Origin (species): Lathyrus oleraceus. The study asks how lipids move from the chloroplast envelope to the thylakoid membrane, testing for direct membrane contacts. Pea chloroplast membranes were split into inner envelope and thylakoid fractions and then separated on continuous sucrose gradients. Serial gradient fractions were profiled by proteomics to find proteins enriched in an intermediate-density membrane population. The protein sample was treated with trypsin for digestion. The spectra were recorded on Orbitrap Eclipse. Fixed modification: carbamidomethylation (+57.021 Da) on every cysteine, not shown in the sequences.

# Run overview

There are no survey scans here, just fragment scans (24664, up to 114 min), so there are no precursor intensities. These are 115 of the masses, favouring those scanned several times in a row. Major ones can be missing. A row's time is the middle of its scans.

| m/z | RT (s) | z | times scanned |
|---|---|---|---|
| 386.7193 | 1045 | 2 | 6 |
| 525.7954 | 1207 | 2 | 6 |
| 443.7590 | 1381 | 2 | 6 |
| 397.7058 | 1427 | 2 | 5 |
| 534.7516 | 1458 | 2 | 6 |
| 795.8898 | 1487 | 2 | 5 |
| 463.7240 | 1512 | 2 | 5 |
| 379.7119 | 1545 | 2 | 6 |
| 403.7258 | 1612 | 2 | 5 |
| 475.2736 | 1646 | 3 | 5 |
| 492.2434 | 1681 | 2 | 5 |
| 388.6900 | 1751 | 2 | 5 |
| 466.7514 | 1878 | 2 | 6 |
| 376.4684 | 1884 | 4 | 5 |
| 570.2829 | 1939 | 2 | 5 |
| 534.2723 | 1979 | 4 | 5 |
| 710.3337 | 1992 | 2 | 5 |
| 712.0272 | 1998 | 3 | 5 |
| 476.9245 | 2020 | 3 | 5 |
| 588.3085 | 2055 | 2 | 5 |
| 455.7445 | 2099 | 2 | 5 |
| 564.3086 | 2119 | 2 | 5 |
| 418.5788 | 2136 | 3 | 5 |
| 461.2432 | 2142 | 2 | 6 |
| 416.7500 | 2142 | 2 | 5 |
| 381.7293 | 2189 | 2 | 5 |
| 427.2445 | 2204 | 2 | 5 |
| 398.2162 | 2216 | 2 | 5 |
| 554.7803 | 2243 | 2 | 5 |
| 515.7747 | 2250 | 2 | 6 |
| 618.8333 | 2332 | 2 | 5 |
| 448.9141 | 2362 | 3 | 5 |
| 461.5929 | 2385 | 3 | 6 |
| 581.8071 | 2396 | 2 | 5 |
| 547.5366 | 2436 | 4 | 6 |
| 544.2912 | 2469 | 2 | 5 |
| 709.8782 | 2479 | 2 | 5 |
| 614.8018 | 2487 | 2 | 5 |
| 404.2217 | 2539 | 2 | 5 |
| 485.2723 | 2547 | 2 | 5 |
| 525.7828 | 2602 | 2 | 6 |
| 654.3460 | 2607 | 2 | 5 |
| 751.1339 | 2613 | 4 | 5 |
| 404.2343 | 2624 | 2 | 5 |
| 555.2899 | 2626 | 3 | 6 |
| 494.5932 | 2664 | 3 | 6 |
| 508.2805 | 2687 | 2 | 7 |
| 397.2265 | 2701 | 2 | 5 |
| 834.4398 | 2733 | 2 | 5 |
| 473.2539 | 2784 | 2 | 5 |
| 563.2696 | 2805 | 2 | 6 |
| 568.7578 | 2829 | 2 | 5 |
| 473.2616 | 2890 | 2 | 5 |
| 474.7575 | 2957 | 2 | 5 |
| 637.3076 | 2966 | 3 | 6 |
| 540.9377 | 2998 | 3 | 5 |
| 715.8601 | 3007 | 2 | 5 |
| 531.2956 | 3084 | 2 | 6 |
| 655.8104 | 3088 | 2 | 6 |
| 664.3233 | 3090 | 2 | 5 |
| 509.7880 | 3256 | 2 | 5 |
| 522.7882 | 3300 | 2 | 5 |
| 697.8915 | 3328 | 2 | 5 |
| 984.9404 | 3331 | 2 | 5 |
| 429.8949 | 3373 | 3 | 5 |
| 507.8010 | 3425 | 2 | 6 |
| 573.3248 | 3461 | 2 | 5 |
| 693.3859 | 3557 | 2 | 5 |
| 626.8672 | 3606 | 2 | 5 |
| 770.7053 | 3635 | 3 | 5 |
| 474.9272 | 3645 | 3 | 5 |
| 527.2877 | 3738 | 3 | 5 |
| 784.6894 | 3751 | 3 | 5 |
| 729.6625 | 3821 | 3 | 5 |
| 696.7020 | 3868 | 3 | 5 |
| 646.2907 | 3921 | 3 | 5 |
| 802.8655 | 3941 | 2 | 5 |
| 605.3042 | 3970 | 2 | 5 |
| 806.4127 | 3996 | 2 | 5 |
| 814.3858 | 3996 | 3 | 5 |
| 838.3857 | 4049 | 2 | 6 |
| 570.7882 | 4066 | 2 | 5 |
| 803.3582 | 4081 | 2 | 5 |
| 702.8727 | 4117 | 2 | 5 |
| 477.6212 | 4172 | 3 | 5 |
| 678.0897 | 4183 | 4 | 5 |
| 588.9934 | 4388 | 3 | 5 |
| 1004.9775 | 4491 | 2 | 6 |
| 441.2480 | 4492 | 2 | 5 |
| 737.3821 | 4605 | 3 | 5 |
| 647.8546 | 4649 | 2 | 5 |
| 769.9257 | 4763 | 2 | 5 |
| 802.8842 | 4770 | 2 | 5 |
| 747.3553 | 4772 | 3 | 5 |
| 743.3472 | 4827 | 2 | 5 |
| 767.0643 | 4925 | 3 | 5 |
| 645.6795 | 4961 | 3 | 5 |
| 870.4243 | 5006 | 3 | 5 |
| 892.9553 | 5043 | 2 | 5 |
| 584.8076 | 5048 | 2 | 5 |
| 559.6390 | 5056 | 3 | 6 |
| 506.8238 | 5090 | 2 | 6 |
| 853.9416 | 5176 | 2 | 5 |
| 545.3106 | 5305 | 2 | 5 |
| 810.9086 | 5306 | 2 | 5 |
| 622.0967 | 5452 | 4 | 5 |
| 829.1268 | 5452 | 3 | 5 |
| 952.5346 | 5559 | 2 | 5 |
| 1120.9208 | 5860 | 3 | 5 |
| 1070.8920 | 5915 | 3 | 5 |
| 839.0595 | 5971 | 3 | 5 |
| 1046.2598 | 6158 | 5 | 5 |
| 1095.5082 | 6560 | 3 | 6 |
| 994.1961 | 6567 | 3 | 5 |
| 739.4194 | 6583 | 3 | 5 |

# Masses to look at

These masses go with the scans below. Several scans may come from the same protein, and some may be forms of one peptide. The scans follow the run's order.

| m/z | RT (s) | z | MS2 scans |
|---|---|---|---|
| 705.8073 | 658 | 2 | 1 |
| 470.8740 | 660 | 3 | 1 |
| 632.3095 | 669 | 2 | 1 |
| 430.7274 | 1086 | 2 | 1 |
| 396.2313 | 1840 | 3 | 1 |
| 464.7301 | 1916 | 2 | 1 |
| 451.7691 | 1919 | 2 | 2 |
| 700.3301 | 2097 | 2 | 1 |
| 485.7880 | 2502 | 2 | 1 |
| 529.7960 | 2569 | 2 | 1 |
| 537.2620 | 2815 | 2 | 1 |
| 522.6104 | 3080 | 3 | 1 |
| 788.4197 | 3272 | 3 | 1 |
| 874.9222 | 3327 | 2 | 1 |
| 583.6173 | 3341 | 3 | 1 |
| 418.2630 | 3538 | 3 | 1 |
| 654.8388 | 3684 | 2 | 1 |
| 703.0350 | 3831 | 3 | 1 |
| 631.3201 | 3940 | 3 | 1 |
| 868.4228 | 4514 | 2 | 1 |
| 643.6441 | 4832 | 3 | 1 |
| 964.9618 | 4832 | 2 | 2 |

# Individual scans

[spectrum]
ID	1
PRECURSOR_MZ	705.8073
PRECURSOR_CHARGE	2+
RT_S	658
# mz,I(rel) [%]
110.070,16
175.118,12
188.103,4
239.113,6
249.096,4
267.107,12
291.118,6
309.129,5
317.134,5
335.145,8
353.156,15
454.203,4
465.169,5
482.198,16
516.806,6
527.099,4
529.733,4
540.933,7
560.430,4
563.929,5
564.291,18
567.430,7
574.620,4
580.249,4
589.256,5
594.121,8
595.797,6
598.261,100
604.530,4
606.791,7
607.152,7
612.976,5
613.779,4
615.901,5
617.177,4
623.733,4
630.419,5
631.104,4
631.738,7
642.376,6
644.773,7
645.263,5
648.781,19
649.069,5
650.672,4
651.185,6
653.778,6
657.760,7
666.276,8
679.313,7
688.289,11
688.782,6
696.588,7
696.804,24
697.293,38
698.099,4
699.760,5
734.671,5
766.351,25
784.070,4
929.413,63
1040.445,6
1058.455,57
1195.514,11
Fragment ions: 175.12 y1 +R, 564.29 y4 +CTK, 679.31 y5 +D, 766.35 y6 +S, 929.41 y7 +Y, 1058.46 y8 +E, 529.73 y8 2+, 1195.51 y9 +H, 598.26 y9 2+, 648.78 y10 2+ +T, 353.16 b3 +NTH, 482.20 b4 +E, 645.26 b5 +Y, 1040.45 y8-H2O, 589.26 y9-H2O 2+, 335.15 b3-H2O, 465.17 b4-NH3, 188.10 a2, 454.20 a4, 696.80 precursor-H2O 2+, 697.29 precursor-NH3 2+, 239.11 internal-TH, 249.10 internal-HE-H2O, 267.11 internal-HE, 110.07 imm(H)
Likeliest peptide: NTHEYSDCTKR - firm

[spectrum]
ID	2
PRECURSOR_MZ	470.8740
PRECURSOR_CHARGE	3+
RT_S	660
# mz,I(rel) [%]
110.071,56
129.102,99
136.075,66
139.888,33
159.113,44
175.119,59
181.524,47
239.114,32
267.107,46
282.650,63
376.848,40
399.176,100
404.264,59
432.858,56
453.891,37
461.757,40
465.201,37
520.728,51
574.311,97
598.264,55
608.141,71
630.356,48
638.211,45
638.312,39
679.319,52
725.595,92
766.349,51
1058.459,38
The same neutral mass as scan 1, in a different charge state and at about the same time. Shared peaks include scan 1's y1, y5, y6, y8 and y9 2+.
Fragment ions: 175.12 y1 +R, 404.26 y3 +TK, 282.65 y4 2+ +C, 679.32 y5 +D, 766.35 y6 +S, 1058.46 y8 +EY, 598.26 y9 2+ +H, 399.18 y9 3+, 432.86 y10 3+ +T, 520.73 y8-H2O 2+, 465.20 precursor-NH3 3+, 110.07 imm(H), 136.08 imm(Y)
Likeliest peptide: NTHEYSDCTKR - firm

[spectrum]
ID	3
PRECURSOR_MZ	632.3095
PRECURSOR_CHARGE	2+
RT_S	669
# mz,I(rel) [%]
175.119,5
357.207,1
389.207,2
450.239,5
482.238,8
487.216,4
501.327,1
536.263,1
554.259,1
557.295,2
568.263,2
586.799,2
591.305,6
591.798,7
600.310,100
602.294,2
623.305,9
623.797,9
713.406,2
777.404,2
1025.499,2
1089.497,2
Fragment ions: 175.12 y1 +R, 501.33 y4 +AVR, 777.40 y6 +M(+15.99)E, 389.21 y6 2+, 482.24 y8 2+ +AD, 568.26 y10 2+ +GD, 487.22 b5, 1089.50 b10, 713.41 y6-CH4SO, 357.21 y6-CH4SO 2+, 450.24 y8-CH4SO 2+, 536.26 y10-CH4SO 2+, 1025.50 b10-CH4SO, 600.31 precursor-CH4SO 2+, 623.31 precursor-H2O 2+, 623.80 precursor-NH3 2+
Likeliest peptide: KGDADM(+15.99)EAVRR - firm

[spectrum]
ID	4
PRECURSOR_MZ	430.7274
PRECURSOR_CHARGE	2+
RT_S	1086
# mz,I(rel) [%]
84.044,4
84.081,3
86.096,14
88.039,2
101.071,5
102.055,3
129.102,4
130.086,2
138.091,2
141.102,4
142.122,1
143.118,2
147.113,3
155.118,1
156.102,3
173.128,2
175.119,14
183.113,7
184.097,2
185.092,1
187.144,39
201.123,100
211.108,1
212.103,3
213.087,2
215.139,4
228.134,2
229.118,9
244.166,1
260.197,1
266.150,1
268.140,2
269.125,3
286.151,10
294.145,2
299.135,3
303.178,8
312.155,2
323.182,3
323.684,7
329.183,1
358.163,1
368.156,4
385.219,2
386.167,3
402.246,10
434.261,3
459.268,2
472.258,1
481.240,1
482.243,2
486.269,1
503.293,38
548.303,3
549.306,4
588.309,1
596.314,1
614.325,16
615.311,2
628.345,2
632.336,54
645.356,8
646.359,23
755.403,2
Fragment ions: 175.12 y1 +R, 303.18 y2 +Q, 402.25 y3 +V, 503.29 y4 +T, 632.34 y5 +E, 229.12 b2 +DL, 358.16 b3 +E, 286.15 y2-NH3, 385.22 y3-NH3, 486.27 y4-NH3, 614.33 y5-H2O, 615.31 y5-NH3, 211.11 b2-H2O, 88.04 a1, 201.12 a2, 228.13 internal-VQ, 329.18 internal-TVQ, 84.04 imm(E-H2O), 86.10 imm(L/I), 101.07 imm(Q), 102.06 imm(E)
Likeliest peptide: DLETVQR - firm

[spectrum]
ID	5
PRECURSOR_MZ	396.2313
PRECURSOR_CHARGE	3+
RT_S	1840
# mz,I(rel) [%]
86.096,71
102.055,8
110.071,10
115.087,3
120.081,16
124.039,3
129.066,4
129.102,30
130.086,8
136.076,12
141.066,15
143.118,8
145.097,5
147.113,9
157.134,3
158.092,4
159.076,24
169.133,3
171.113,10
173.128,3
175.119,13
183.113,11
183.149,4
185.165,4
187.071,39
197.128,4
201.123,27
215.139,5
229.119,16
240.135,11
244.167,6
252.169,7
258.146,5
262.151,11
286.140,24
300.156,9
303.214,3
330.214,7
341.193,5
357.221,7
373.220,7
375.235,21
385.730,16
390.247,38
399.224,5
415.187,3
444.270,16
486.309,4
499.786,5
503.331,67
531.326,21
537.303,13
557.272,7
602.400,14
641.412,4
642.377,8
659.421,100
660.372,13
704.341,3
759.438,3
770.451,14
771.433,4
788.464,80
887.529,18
Fragment ions: 147.11 y1 +K, 303.21 y2 +R, 390.25 y3 +S, 503.33 y4 +I, 252.17 y4 2+, 602.40 y5 +V, 659.42 y6 +G, 330.21 y6 2+, 788.46 y7 +E, 887.53 y8 +V, 444.27 y8 2+, 537.30 y10 2+ +GE, 171.11 b2 +IG, 300.16 b3 +E, 399.22 b4 +V, 129.10 y1-H2O, 130.09 y1-NH3, 373.22 y3-NH3, 486.31 y4-NH3, 641.41 y6-H2O, 770.45 y7-H2O, 771.43 y7-NH3, 385.73 y7-H2O 2+, 499.79 y9-H2O 2+, 143.12 a2, 159.08 internal-GE-CO, 173.13 internal-IS-CO, 183.11 internal-IS-H2O, 187.07 internal-GE, 201.12 internal-IS, 229.12 internal-EV, 286.14 internal-GEV, 86.10 imm(L/I), 102.06 imm(E)
Likeliest peptide: IGEVEGVISRK - firm

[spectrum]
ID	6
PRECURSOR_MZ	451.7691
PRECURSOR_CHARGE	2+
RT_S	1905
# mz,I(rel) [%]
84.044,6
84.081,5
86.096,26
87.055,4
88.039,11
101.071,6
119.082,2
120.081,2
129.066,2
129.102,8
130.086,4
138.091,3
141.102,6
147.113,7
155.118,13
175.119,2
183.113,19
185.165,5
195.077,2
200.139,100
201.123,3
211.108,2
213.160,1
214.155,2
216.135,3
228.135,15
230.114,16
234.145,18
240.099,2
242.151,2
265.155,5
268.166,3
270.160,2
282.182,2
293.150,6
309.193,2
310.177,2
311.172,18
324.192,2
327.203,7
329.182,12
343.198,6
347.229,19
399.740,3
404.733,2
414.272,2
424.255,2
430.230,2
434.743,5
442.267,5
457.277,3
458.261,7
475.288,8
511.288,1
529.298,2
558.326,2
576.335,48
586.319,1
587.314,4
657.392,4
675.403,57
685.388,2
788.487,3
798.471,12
Fragment ions: 147.11 y1 +K, 234.15 y2 +S, 347.23 y3 +I, 475.29 y4 +Q, 576.34 y5 +T, 675.40 y6 +V, 788.49 y7 +L, 228.14 b2 +NL, 327.20 b3 +V, 129.10 y1-H2O, 130.09 y1-NH3, 216.14 y2-H2O, 457.28 y4-H2O, 458.26 y4-NH3, 558.33 y5-H2O, 657.39 y6-H2O, 211.11 b2-NH3, 309.19 b3-H2O, 310.18 b3-NH3, 87.06 a1, 200.14 a2, 183.11 internal-VT-H2O, 185.17 internal-LV-CO, 201.12 internal-VT, 213.16 internal-LV, 214.16 internal-QI-CO, 230.11 internal-TQ, 242.15 internal-QI, 311.17 internal-VTQ-H2O, 329.18 internal-VTQ, 343.20 internal-TQI, 430.23 internal-TQIS, 442.27 internal-LVTQ, 84.04 imm(Q-NH3), 84.08 imm(K-NH3), 86.10 imm(L/I), 101.07 imm(Q)
Likeliest peptide: NLVTQISK - firm

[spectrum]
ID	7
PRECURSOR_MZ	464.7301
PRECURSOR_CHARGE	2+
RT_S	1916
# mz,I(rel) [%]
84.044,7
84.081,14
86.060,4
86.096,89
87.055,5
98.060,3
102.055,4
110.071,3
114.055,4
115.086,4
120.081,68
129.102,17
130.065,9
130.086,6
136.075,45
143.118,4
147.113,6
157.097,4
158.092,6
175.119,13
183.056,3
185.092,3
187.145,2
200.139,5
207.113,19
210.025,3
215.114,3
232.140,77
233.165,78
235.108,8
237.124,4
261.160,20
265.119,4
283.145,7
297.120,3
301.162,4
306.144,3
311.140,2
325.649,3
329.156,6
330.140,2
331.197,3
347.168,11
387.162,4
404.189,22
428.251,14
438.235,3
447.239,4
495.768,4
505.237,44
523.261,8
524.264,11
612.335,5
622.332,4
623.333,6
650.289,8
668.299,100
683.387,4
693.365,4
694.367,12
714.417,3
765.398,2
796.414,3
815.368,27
Fragment ions: 175.12 y1 +R, 232.14 y2 +G, 347.17 y3 +N(+0.98), 404.19 y4 +G, 505.24 y5 +T, 668.30 y6 +Y, 815.37 y7 +F, 261.16 b2 +IF, 158.09 y1-NH3, 215.11 y2-NH3, 329.16 y3-H2O, 330.14 y3-NH3, 387.16 y4-NH3, 650.29 y6-H2O, 325.65 y6-H2O 2+, 233.17 a2, 237.12 internal-YT-CO, 265.12 internal-YT, 283.15 internal-FY-CO, 311.14 internal-FY, 86.10 imm(L/I), 120.08 imm(F), 136.08 imm(Y)
Likeliest peptide: IFYTGN(+0.98)GR - firm

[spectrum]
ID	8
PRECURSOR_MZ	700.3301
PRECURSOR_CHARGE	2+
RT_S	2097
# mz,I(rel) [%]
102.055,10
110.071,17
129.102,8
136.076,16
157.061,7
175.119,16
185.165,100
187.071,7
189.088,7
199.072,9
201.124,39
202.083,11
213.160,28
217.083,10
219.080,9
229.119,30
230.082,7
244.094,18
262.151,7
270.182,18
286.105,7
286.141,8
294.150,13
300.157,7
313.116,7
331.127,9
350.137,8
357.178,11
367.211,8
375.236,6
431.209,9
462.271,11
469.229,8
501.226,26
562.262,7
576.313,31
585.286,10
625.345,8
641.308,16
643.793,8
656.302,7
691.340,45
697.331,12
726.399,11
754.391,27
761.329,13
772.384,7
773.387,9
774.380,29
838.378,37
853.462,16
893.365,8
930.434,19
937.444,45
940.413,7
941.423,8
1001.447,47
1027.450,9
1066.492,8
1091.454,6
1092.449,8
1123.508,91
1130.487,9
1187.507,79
Fragment ions: 175.12 y1 +R, 375.24 y3 +SI, 462.27 y4 +S, 576.31 y5 +N, 691.34 y6 +D, 838.38 y7 +M(+15.99), 1001.45 y8 +Y, 501.23 y8 2+, 1130.49 y9 +E, 1187.51 y10 +G, 643.79 y11 2+ +V, 213.16 b2 +LV, 270.18 b3 +G, 774.38 y7-CH4SO, 937.44 y8-CH4SO, 469.23 y8-CH4SO 2+, 1066.49 y9-CH4SO, 1123.51 y10-CH4SO, 185.17 a2, 187.07 internal-GE, 201.12 internal-SI, 202.08 internal-NS, 286.14 internal-VGE, 350.14 internal-GEY, 102.06 imm(E), 136.08 imm(Y)
Likeliest peptide: LVGEYM(+15.99)DNSSIR - firm
Apparently also in the isolation window: VEAFHGLVM(+15.99)ASSESNESNESNEHM(+15.99)K (4+, m/z 699.55): 229.12 b2, 294.15 y2, 300.16 b3, 431.21 y3, 641.31 b6, 754.39 b7, 761.33 y6, 853.46 b8, 1091.45 y9

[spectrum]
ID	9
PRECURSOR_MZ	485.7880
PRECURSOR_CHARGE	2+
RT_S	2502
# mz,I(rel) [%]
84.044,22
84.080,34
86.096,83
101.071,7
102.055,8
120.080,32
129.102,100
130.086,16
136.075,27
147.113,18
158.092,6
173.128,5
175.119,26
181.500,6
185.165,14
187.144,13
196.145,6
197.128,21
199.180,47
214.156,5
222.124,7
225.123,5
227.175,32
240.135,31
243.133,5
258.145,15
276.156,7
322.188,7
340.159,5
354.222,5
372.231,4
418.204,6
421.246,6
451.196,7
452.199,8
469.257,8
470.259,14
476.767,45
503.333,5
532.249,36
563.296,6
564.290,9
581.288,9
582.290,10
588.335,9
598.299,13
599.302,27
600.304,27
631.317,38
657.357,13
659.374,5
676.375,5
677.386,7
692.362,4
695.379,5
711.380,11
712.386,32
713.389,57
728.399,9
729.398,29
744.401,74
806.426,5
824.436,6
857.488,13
Fragment ions: 175.12 y1 +R, 418.20 y4 +GAD, 532.25 y5 +N, 631.32 y6 +V, 744.40 y7 +L, 857.49 y8 +L, 227.18 b2 +IL, 158.09 y1-NH3, 199.18 a2, 86.10 imm(L/I)
Likeliest peptide: ILLVNGADR - firm

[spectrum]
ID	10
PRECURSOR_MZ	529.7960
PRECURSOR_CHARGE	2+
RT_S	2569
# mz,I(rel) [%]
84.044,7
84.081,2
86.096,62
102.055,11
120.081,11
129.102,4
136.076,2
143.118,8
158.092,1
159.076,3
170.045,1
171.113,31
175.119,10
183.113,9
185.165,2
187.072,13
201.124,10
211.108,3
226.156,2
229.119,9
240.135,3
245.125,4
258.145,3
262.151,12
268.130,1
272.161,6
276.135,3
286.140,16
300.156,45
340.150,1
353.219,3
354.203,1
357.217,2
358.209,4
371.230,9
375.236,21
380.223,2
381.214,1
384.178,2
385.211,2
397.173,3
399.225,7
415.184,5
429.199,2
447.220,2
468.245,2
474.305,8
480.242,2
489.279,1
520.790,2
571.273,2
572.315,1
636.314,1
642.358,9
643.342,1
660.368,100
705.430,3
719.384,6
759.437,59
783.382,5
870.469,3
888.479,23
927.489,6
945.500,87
Relative to scan 5, the neutral mass is about 128.09 Da lighter. Recurring here: that scan's b2, b3 and b4. Moved by the same mass: that scan's y2 to 175.12 (y1 here), y3 to 262.15 (y2 here), y4 to 375.24 (y3 here), y5 to 474.31 (y4 here), y7 to 660.37 (y6 here).
Fragment ions: 175.12 y1 +R, 262.15 y2 +S, 375.24 y3 +I, 474.31 y4 +V, 660.37 y6 +EG, 759.44 y7 +V, 380.22 y7 2+, 888.48 y8 +E, 945.50 y9 +G, 171.11 b2 +IG, 300.16 b3 +E, 399.23 b4 +V, 158.09 y1-NH3, 245.13 y2-NH3, 358.21 y3-NH3, 642.36 y6-H2O, 643.34 y6-NH3, 870.47 y8-H2O, 927.49 y9-H2O, 381.21 b4-H2O, 143.12 a2, 272.16 a3, 371.23 a4, 520.79 precursor-H2O 2+, 159.08 internal-GE-CO, 183.11 internal-IS-H2O, 187.07 internal-GE, 201.12 internal-IS, 211.11 internal-EV-H2O, 229.12 internal-EV, 268.13 internal-GEV-H2O, 286.14 internal-GEV, 385.21 internal-VEGV, 415.18 internal-GEVE, 84.04 imm(E-H2O), 86.10 imm(L/I), 102.06 imm(E)
Likeliest peptide: IGEVEGVISR - firm

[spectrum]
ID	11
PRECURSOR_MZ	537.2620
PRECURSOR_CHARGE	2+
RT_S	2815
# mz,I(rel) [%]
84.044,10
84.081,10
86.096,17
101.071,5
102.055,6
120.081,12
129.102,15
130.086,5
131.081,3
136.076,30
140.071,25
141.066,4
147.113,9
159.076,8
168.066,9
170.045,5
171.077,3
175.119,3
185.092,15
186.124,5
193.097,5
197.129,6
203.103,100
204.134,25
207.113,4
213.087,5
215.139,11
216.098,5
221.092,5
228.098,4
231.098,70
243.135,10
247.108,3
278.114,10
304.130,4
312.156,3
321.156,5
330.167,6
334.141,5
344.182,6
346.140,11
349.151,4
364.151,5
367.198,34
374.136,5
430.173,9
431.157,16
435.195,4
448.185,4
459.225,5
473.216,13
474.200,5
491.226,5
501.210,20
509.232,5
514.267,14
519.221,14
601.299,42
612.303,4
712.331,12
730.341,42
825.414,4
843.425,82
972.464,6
Fragment ions: 147.11 y1 +K, 204.13 y2 +G, 367.20 y3 +Y, 514.27 y4 +F, 601.30 y5 +S, 730.34 y6 +E, 843.43 y7 +L, 972.46 y8 +E, 231.10 b2 +TE, 344.18 b3 +L, 129.10 y1-H2O, 130.09 y1-NH3, 186.12 y2-H2O, 712.33 y6-H2O, 825.41 y7-H2O, 213.09 b2-H2O, 203.10 a2, 193.10 internal-YG-CO, 215.14 internal-EL-CO, 221.09 internal-YG, 243.14 internal-EL, 312.16 internal-LES-H2O, 330.17 internal-LES, 346.14 internal-ESF-H2O, 364.15 internal-ESF, 84.04 imm(E-H2O), 84.08 imm(K-NH3), 86.10 imm(L/I), 102.06 imm(E), 120.08 imm(F), 136.08 imm(Y)
Likeliest peptide: TELESFYGK - firm

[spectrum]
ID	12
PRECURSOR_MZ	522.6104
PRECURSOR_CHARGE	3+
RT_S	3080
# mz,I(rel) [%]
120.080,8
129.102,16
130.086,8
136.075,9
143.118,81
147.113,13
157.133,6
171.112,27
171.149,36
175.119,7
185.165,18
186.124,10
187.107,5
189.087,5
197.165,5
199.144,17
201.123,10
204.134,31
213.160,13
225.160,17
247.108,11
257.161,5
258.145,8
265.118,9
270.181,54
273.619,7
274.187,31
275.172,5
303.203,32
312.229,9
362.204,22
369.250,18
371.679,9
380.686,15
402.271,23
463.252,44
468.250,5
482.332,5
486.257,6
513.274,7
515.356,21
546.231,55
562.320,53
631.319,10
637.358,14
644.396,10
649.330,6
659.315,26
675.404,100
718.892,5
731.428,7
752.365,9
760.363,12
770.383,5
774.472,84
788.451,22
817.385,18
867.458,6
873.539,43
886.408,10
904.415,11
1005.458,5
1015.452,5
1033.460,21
Fragment ions: 147.11 y1 +K, 204.13 y2 +G, 303.20 y3 +V, 402.27 y4 +V, 515.36 y5 +L, 644.40 y6 +E, 731.43 y7 +S, 788.45 y8 +G, 637.36 y12 2+, 718.89 y13 2+ +Y, 129.10 y1-H2O, 130.09 y1-NH3, 186.12 y2-H2O, 187.11 y2-NH3, 546.23 b4-H2O, 273.62 b4-H2O 2+, 659.32 b5-H2O, 760.36 b6-H2O, 380.69 b6-H2O 2+, 817.39 b7-H2O, 904.42 b8-H2O, 1033.46 b9-H2O, 265.12 a2, 312.23 internal-LVV, 136.08 imm(Y)
Likeliest peptide: EYDRLTGSELVVGK - firm
Apparently also in the isolation window: GIVVLVTSQK (2+, m/z 522.33): 171.11 b2, 270.18 b3, 275.17 y2, 362.20 y3, 369.25 b4, 463.25 y4, 482.33 b5, 562.32 y5, 675.40 y6, 774.47 y7, 873.54 y8

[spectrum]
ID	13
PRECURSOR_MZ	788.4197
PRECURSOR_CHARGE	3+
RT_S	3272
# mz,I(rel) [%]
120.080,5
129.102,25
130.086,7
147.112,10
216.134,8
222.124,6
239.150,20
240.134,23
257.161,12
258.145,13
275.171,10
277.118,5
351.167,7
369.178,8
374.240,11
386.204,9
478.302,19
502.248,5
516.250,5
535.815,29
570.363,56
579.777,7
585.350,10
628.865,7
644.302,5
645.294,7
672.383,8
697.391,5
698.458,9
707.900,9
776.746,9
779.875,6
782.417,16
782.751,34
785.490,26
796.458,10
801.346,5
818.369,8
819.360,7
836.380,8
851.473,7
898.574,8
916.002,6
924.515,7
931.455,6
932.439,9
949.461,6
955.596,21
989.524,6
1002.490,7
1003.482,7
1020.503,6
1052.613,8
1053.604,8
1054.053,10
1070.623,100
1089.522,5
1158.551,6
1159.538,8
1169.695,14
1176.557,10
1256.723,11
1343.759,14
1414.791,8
Fragment ions: 147.11 y1 +K, 275.17 y2 +Q, 374.24 y3 +V, 570.36 y5 +PV, 698.46 y6 +K, 785.49 y7 +S, 898.57 y8 +L, 955.60 y9 +G, 478.30 y9 2+, 1070.62 y10 +N(+0.98), 535.82 y10 2+, 1169.70 y11 +V, 585.35 y11 2+, 1256.72 y12 +S, 628.87 y12 2+, 1343.76 y13 +S, 672.38 y13 2+, 1414.79 y14 +A, 707.90 y14 2+, 851.47 y17 2+ +SSL, 916.00 y18 2+ +E, 989.52 y19 2+ +F, 1054.05 y20 2+ +E, 257.16 b2 +QK, 386.20 b3 +E, 836.38 b7, 949.46 b8 +L, 1020.50 b9 +A, 129.10 y1-H2O, 130.09 y1-NH3, 258.15 y2-NH3, 1052.61 y10-H2O, 1053.60 y10-NH3, 239.15 b2-H2O, 240.13 b2-NH3, 120.08 b2-H2O 2+, 369.18 b3-NH3, 516.25 b4-NH3, 644.30 b5-H2O, 645.29 b5-NH3, 818.37 b7-H2O, 819.36 b7-NH3, 931.46 b8-H2O, 932.44 b8-NH3, 1002.49 b9-H2O, 1003.48 b9-NH3, 1089.52 b10-H2O, 1176.56 b11-H2O, 782.42 precursor-H2O 3+, 782.75 precursor-NH3 3+, 216.13 internal-SK, 277.12 internal-EF
Likeliest peptide: QKEFESSLASSVN(+0.98)GLSKPVVQK - firm

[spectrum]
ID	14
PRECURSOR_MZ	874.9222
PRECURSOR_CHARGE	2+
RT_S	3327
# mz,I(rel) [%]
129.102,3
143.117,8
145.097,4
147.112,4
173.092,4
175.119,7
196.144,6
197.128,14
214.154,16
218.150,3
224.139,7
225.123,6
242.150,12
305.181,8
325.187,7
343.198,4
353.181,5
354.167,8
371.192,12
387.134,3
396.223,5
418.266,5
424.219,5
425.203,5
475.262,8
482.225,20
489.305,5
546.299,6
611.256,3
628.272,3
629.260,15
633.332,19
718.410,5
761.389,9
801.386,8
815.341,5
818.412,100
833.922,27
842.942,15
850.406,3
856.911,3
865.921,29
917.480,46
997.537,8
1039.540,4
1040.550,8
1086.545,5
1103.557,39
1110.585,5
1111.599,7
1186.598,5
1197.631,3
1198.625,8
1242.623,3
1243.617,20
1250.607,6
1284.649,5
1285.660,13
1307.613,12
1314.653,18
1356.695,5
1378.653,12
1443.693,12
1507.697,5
Fragment ions: 175.12 y1 +R, 475.26 y4 +SNV, 546.30 y5 +A, 633.33 y6 +S, 761.39 y7 +Q, 818.41 y8 +G, 917.48 y9 +V, 1103.56 y10 +W, 1307.61 y12 +GM(+15.99), 1378.65 y13 +A, 1507.70 y14 +E, 242.15 b2 +QL, 371.19 b3 +E, 801.39 y8-NH3, 1186.60 y11-CH4SO, 1243.62 y12-CH4SO, 1314.65 y13-CH4SO, 1443.69 y14-CH4SO, 224.14 b2-H2O, 225.12 b2-NH3, 353.18 b3-H2O, 354.17 b3-NH3, 424.22 b4-H2O, 425.20 b4-NH3, 482.23 b5-NH3, 628.27 b6-H2O, 629.26 b6-NH3, 815.34 b7-NH3, 214.15 a2, 343.20 a3, 865.92 precursor-H2O 2+
Likeliest peptide: QLEAGM(+15.99)WVGQSASNVR - firm

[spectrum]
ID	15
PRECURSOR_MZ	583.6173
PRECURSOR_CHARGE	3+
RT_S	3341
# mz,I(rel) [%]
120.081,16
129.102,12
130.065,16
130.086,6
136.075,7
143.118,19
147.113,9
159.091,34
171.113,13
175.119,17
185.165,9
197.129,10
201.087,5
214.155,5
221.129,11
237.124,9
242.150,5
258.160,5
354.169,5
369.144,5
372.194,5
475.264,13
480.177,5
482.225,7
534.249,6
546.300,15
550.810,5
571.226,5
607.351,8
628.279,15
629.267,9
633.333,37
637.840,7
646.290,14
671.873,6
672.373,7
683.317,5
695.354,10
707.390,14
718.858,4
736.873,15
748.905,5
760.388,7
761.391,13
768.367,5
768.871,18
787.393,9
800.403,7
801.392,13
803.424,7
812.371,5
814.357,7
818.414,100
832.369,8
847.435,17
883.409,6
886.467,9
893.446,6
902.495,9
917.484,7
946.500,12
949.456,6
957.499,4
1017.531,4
The same neutral mass as scan 14, in a different charge state and at about the same time. Shared peaks include that scan's b2, y1, y4, y5, y6, y7, y8 and y9.
Fragment ions: 175.12 y1 +R, 475.26 y4 +SNV, 546.30 y5 +A, 633.33 y6 +S, 761.39 y7 +Q, 818.41 y8 +G, 917.48 y9 +V, 242.15 b2 +QL, 646.29 b6, 832.37 b7 +W, 372.19 y7-H2O 2+, 800.40 y8-H2O, 801.39 y8-NH3, 354.17 b3-NH3, 482.23 b5-NH3, 628.28 b6-H2O, 629.27 b6-NH3, 768.37 b7-CH4SO, 814.36 b7-H2O, 214.16 a2, 201.09 internal-EA, 159.09 imm(W)
Likeliest peptide: QLEAGM(+15.99)WVGQSASNVR - firm

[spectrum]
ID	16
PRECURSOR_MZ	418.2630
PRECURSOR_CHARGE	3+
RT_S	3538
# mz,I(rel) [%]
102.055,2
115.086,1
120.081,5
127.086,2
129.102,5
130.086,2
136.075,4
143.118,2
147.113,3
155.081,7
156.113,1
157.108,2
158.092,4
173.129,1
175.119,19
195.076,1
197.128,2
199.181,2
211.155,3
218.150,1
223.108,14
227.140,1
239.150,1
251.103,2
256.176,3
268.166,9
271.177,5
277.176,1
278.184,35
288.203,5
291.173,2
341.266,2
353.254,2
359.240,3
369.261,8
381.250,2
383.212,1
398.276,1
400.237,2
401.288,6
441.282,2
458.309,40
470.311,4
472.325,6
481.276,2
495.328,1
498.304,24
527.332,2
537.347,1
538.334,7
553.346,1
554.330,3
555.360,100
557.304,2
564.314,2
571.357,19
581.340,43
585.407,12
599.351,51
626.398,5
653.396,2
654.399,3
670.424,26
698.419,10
Fragment ions: 175.12 y1 +R, 288.20 y2 +L, 401.29 y3 +L, 458.31 y4 +G, 555.36 y5 +P, 278.18 y5 2+, 256.18 b2 +RV, 369.26 b3 +L, 498.30 b4 +E, 599.35 b5 +T, 698.42 b6 +V, 157.11 y1-H2O, 158.09 y1-NH3, 271.18 y2-NH3, 441.28 y4-NH3, 538.33 y5-NH3, 239.15 b2-NH3, 120.08 b2-NH3 2+, 481.28 b4-NH3, 581.34 b5-H2O, 291.17 b5-H2O 2+, 341.27 a3, 470.31 a4, 571.36 a5, 670.42 a6, 127.09 internal-PG-CO, 155.08 internal-PG, 197.13 internal-VP, 268.17 internal-PGL, 381.25 internal-PGLL, 102.06 imm(E)
Likeliest peptide: RVLETVPGLLR - firm

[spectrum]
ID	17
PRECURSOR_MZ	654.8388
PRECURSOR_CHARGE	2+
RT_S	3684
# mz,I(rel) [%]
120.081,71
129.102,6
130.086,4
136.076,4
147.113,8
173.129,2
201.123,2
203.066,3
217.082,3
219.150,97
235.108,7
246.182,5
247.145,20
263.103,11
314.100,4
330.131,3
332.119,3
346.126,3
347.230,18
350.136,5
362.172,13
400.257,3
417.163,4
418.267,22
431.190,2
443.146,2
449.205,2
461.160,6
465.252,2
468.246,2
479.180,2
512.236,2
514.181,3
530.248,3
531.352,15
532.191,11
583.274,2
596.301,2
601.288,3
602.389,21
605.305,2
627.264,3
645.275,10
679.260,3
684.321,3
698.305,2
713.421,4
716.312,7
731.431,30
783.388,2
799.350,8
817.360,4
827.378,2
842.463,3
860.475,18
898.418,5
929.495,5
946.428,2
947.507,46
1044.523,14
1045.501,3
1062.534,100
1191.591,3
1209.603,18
Fragment ions: 147.11 y1 +K, 246.18 y2 +V, 347.23 y3 +T, 418.27 y4 +A, 531.35 y5 +L, 602.39 y6 +A, 731.43 y7 +E, 860.48 y8 +E, 947.51 y9 +S, 1062.53 y10 +D, 1209.60 y11 +F, 605.31 y11 2+, 247.15 b2 +VF, 362.17 b3 +D, 449.21 b4 +S, 129.10 y1-H2O, 130.09 y1-NH3, 400.26 y4-H2O, 713.42 y7-H2O, 842.46 y8-H2O, 929.50 y9-H2O, 465.25 y9-H2O 2+, 1044.52 y10-H2O, 1191.59 y11-H2O, 596.30 y11-H2O 2+, 431.19 b4-H2O, 219.15 a2, 173.13 internal-TV-CO, 201.12 internal-TV, 203.07 internal-DS, 217.08 internal-SE, 235.11 internal-FD-CO, 263.10 internal-FD, 330.13 internal-EEA, 346.13 internal-SEE, 350.14 internal-FDS, 417.16 internal-SEEA, 479.18 internal-FDSE, 120.08 imm(F)
Likeliest peptide: VFDSEEALATVK - firm

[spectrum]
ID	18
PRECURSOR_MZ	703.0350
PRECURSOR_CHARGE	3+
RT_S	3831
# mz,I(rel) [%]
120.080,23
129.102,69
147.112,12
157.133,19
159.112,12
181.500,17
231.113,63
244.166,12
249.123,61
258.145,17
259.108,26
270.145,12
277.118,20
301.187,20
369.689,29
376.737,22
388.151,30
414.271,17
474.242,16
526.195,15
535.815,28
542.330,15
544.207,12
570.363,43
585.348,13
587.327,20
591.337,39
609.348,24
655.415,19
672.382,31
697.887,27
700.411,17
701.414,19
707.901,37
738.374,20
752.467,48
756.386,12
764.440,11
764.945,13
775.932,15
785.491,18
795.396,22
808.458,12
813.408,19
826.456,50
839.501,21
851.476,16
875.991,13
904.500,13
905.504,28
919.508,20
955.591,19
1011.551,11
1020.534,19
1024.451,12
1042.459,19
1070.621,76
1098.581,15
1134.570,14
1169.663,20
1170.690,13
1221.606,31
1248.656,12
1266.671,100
Compared with scan 13, the neutral mass is about 256.15 Da lighter. Recurring here: scan 13's y7, y9, y10, y10 2+, y11 2+, y13 2+, y14 2+ and y17 2+.
Fragment ions: 147.11 y1 +K, 570.36 y5, 785.49 y7 +SK, 955.59 y9 +GL, 1070.62 y10 +N(+0.98), 535.82 y10 2+, 585.35 y11 2+ +V, 672.38 y13 2+ +SS, 707.90 y14 2+ +A, 764.44 y15 2+ +L, 851.48 y17 2+ +SS, 277.12 b2 +EF, 129.10 y1-H2O, 258.15 y2-NH3, 259.11 b2-H2O, 388.15 b3-H2O, 249.12 a2, 120.08 imm(F), 764.95 y15 2+ isotope
Likeliest peptide: EFESSLASSVN(+0.98)GLSKPVVQK - firm

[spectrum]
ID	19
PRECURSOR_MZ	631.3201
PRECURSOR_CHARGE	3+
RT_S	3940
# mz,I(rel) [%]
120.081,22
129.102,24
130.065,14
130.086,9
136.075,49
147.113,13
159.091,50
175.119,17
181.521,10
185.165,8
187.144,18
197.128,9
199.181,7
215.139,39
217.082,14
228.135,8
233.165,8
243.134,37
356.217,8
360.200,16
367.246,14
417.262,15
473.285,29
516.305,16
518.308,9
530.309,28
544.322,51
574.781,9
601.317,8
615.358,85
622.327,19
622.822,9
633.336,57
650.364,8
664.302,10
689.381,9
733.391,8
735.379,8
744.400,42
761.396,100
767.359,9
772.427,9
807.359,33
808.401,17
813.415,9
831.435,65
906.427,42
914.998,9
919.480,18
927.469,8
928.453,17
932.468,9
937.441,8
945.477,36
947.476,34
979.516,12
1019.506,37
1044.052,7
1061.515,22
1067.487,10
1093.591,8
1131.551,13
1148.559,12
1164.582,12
Fragment ions: 175.12 y1 +R, 360.20 y3 +NA, 473.29 y4 +L, 544.32 y5 +A, 615.36 y6 +A, 744.40 y7 +E, 831.44 y8 +S, 945.48 y9 +N, 1131.55 y10 +W, 417.26 b3 +RFL, 518.31 b4 +T, 633.34 b5 +D, 761.40 b6 +Q, 947.48 b7 +W, 1061.52 b8 +N, 1148.56 b9 +S, 574.78 b9 2+, 813.42 y8-H2O, 927.47 y9-H2O, 928.45 y9-NH3, 919.48 a7, 187.14 internal-LT-CO, 197.13 internal-LT-H2O, 215.14 internal-LT, 217.08 internal-TD, 228.14 internal-LN, 120.08 imm(F), 159.09 imm(W)
Likeliest peptide: RFLTDQWNSEAALNAR - firm

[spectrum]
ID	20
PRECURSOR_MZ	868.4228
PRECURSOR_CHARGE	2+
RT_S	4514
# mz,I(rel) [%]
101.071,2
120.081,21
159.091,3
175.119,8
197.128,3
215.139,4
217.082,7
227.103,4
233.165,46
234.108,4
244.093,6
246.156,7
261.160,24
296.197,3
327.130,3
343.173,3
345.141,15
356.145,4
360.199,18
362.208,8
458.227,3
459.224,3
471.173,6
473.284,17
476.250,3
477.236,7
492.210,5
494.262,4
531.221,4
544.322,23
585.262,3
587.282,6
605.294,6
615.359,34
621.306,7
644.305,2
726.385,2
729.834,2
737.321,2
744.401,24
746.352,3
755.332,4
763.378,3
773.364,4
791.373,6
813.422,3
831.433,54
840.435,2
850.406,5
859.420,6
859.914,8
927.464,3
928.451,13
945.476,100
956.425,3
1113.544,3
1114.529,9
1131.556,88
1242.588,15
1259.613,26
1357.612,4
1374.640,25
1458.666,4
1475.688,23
Relative to scan 19, the neutral mass is about 156.11 Da lighter. The peaks in common include that scan's y3, y4, y5, y6, y7, y8, y9 and y10. Shifted by that mass: scan 19's b3 to 261.16 (b2 here), b4 to 362.21 (b3 here), b5 to 477.24 (b4 here), b6 to 605.29 (b5 here), b7 to 791.37 (b6 here).
Fragment ions: 175.12 y1 +R, 246.16 y2 +A, 360.20 y3 +N, 473.28 y4 +L, 544.32 y5 +A, 615.36 y6 +A, 744.40 y7 +E, 831.43 y8 +S, 945.48 y9 +N, 1131.56 y10 +W, 1259.61 y11 +Q, 1374.64 y12 +D, 1475.69 y13 +T, 261.16 b2 +FL, 362.21 b3 +T, 477.24 b4 +D, 605.29 b5 +Q, 791.37 b6 +W, 343.17 y3-NH3, 726.39 y7-H2O, 813.42 y8-H2O, 927.46 y9-H2O, 928.45 y9-NH3, 1113.54 y10-H2O, 1114.53 y10-NH3, 1242.59 y11-NH3, 621.31 y11-H2O 2+, 1357.61 y12-NH3, 1458.67 y13-NH3, 729.83 y13-NH3 2+, 459.22 b4-H2O, 587.28 b5-H2O, 773.36 b6-H2O, 233.17 a2, 763.38 a6, 859.42 precursor-H2O 2+, 859.91 precursor-NH3 2+, 197.13 internal-LT-H2O, 215.14 internal-LT, 217.08 internal-TD, 244.09 internal-DQ, 327.13 internal-TDQ-H2O, 345.14 internal-TDQ, 458.23 internal-LTDQ, 531.22 internal-TDQW, 101.07 imm(Q), 120.08 imm(F), 159.09 imm(W)
Likeliest peptide: FLTDQWNSEAALNAR - firm

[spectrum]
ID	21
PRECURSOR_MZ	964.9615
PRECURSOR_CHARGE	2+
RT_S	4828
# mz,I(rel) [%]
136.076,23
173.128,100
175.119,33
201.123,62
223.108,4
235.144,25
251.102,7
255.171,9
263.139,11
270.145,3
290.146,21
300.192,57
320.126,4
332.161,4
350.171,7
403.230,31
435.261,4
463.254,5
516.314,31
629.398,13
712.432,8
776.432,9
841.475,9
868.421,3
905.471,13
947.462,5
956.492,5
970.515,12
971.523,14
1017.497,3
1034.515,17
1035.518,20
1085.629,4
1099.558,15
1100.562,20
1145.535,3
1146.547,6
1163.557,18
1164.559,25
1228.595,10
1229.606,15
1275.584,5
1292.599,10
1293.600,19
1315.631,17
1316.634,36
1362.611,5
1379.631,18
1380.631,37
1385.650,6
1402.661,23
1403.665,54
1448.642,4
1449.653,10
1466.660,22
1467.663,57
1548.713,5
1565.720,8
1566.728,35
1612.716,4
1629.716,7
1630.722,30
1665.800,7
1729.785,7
Fragment ions: 175.12 y1 +R, 290.15 y2 +D, 403.23 y3 +L, 516.31 y4 +L, 629.40 y5 +I, 776.43 y6 +M(+15.99), 905.47 y7 +E, 1034.52 y8 +E, 1163.56 y9 +E, 1292.60 y10 +E, 1379.63 y11 +S, 1466.66 y12 +S, 1629.72 y13 +Y, 201.12 b2 +SI, 300.19 b3 +V, 463.25 b4 +Y, 712.43 y6-CH4SO, 841.48 y7-CH4SO, 970.52 y8-CH4SO, 1017.50 y8-NH3, 1099.56 y9-CH4SO, 1145.54 y9-H2O, 1146.55 y9-NH3, 1275.58 y10-NH3, 1315.63 y11-CH4SO, 1362.61 y11-NH3, 1402.66 y12-CH4SO, 1448.64 y12-H2O, 1449.65 y12-NH3, 1565.72 y13-CH4SO, 1612.72 y13-NH3, 173.13 a2, 435.26 a4, 223.11 internal-YS-CO, 235.14 internal-VY-CO, 251.10 internal-YS, 263.14 internal-VY, 332.16 internal-VYS-H2O, 350.17 internal-VYS, 136.08 imm(Y), 971.52 y8-CH4SO isotope, 1035.52 y8 isotope, 1100.56 y9-CH4SO isotope, 1164.56 y9 isotope
Likeliest peptide: SIVYSSEEEEM(+15.99)ILLDR - firm

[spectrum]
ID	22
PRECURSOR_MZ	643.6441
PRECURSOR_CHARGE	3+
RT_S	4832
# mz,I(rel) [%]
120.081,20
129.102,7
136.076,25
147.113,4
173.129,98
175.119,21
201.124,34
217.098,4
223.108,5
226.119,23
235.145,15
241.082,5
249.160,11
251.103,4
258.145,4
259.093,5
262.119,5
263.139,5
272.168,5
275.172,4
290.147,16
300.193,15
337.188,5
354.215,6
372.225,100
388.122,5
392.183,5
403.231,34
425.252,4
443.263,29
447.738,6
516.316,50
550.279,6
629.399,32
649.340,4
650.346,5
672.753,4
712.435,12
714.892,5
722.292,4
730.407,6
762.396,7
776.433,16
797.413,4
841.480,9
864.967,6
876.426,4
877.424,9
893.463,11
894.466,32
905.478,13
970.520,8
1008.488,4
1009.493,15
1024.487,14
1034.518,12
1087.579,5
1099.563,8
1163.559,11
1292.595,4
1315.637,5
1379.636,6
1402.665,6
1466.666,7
Same neutral mass as scan 21, in a different charge state and at about the same time. Recurring here: scan 21's y5, y6, y7, y8, y9, y10, y11 and y12.
Fragment ions: 175.12 y1 +R, 290.15 y2 +D, 403.23 y3 +L, 516.32 y4 +L, 629.40 y5 +I, 776.43 y6 +M(+15.99), 905.48 y7 +E, 1034.52 y8 +E, 1163.56 y9 +E, 1292.60 y10 +E, 1379.64 y11 +S, 1466.67 y12 +S, 201.12 b2 +SI, 300.19 b3 +V, 712.44 y6-CH4SO, 841.48 y7-CH4SO, 970.52 y8-CH4SO, 1099.56 y9-CH4SO, 1315.64 y11-CH4SO, 1402.67 y12-CH4SO, 173.13 a2, 223.11 internal-YS-CO, 235.15 internal-VY-CO, 241.08 internal-EE-H2O, 251.10 internal-YS, 259.09 internal-EE, 263.14 internal-VY, 136.08 imm(Y)
Likeliest peptide: SIVYSSEEEEM(+15.99)ILLDR - firm

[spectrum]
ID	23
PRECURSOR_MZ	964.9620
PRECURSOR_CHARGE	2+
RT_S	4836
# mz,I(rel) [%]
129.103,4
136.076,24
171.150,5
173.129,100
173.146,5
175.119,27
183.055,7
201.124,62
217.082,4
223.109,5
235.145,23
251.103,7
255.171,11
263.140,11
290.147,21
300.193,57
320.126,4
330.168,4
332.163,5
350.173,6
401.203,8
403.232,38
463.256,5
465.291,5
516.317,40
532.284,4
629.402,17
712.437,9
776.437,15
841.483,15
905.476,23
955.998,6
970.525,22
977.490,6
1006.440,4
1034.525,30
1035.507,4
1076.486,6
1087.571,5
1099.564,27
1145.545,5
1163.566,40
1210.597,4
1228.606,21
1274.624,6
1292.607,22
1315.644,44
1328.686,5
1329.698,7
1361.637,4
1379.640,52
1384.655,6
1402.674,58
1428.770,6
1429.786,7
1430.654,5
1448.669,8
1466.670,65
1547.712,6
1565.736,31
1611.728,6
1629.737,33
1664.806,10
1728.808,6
Same precursor as scan 21 and at about the same time. Recurring here: that scan's y6, y7, y8, y9, y10, y11, y12 and y13.
Fragment ions: 175.12 y1 +R, 290.15 y2 +D, 403.23 y3 +L, 516.32 y4 +L, 629.40 y5 +I, 776.44 y6 +M(+15.99), 905.48 y7 +E, 1034.53 y8 +E, 1163.57 y9 +E, 1292.61 y10 +E, 1379.64 y11 +S, 1466.67 y12 +S, 1629.74 y13 +Y, 1728.81 y14 +V, 201.12 b2 +SI, 300.19 b3 +V, 463.26 b4 +Y, 712.44 y6-CH4SO, 841.48 y7-CH4SO, 970.53 y8-CH4SO, 1099.56 y9-CH4SO, 1145.55 y9-H2O, 1228.61 y10-CH4SO, 1315.64 y11-CH4SO, 1361.64 y11-H2O, 1402.67 y12-CH4SO, 1448.67 y12-H2O, 1565.74 y13-CH4SO, 1611.73 y13-H2O, 1664.81 y14-CH4SO, 532.28 b5-H2O, 1006.44 b9-H2O, 173.13 a2, 217.08 internal-SE, 223.11 internal-YS-CO, 235.15 internal-VY-CO, 251.10 internal-YS, 263.14 internal-VY, 332.16 internal-VYS-H2O, 350.17 internal-VYS, 136.08 imm(Y)
Likeliest peptide: SIVYSSEEEEM(+15.99)ILLDR - firm

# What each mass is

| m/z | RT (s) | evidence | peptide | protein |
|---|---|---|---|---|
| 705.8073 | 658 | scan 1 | NTHEYSDCTKR | Inactive ATP-dependent zinc metalloprotease FTSHI 5 (A0A9D4WB26) |
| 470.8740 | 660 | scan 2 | NTHEYSDCTKR | Inactive ATP-dependent zinc metalloprotease FTSHI 5 (A0A9D4WB26) |
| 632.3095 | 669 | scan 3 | KGDADM(+15.99)EAVRR | Inactive ATP-dependent zinc metalloprotease FTSHI 5 (A0A9D4WB26) |
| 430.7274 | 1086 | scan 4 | DLETVQR | Inactive ATP-dependent zinc metalloprotease FTSHI 5 (A0A9D4WB26) |
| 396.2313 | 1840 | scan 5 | IGEVEGVISRK | Inactive ATP-dependent zinc metalloprotease FTSHI 5 (A0A9D4WB26) |
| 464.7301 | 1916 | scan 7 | IFYTGN(+0.98)GR | Aldehyde dehydrogenase (A0A9D4W286) |
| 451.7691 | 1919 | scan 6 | NLVTQISK | Inactive ATP-dependent zinc metalloprotease FTSHI 5 (A0A9D4WB26) |
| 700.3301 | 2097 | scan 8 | LVGEYM(+15.99)DNSSIR | Aldehyde dehydrogenase (A0A9D4W286) |
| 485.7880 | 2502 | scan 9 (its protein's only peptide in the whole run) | ILLVNGADR | Uncharacterized protein (A0A9D5B9S8) (rests on one peptide) |
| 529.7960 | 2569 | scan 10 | IGEVEGVISR | Inactive ATP-dependent zinc metalloprotease FTSHI 5 (A0A9D4WB26) |
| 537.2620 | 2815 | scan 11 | TELESFYGK | Aldehyde dehydrogenase (A0A9D4W286) |
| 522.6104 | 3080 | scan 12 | EYDRLTGSELVVGK | Inactive ATP-dependent zinc metalloprotease FTSHI 5 (A0A9D4WB26) |
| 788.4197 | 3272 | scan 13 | QKEFESSLASSVN(+0.98)GLSKPVVQK | Inactive ATP-dependent zinc metalloprotease FTSHI 5 (A0A9D4WB26) |
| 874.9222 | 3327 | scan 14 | QLEAGM(+15.99)WVGQSASNVR | Inactive ATP-dependent zinc metalloprotease FTSHI 5 (A0A9D4WB26) |
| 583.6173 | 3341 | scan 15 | QLEAGM(+15.99)WVGQSASNVR | Inactive ATP-dependent zinc metalloprotease FTSHI 5 (A0A9D4WB26) |
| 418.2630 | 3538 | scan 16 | RVLETVPGLLR | Inactive ATP-dependent zinc metalloprotease FTSHI 5 (A0A9D4WB26) |
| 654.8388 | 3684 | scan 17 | VFDSEEALATVK | Aldehyde dehydrogenase (A0A9D4W286) |
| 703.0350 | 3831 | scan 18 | EFESSLASSVN(+0.98)GLSKPVVQK | Inactive ATP-dependent zinc metalloprotease FTSHI 5 (A0A9D4WB26) |
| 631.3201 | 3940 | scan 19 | RFLTDQWNSEAALNAR | Inactive ATP-dependent zinc metalloprotease FTSHI 5 (A0A9D4WB26) |
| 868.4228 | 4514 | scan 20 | FLTDQWNSEAALNAR | Inactive ATP-dependent zinc metalloprotease FTSHI 5 (A0A9D4WB26) |
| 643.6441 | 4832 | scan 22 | SIVYSSEEEEM(+15.99)ILLDR | Inactive ATP-dependent zinc metalloprotease FTSHI 5 (A0A9D4WB26) |
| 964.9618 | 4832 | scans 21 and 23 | SIVYSSEEEEM(+15.99)ILLDR | Inactive ATP-dependent zinc metalloprotease FTSHI 5 (A0A9D4WB26) |

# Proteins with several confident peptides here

- Scans 1, 2, 3, 4, 5, 6, 10, 12, 13, 14, 15, 16, 18, 19, 20, 21, 22 and 23: 14 peptides of Inactive ATP-dependent zinc metalloprotease FTSHI 5 (KIW84_063900, A0A9D4WB26). These scans cover residues 121-141, 148-158, 209-222, 250-260, 292-320, 365-372, 382-397, 510-525 and 756-771 of its 1222 residues.
- Scans 7, 8, 11 and 17: 4 peptides of Aldehyde dehydrogenase (KIW84_061168, A0A9D4W286). These scans cover residues 10-21, 165-176, 196-203 and 281-289 of its 490 residues.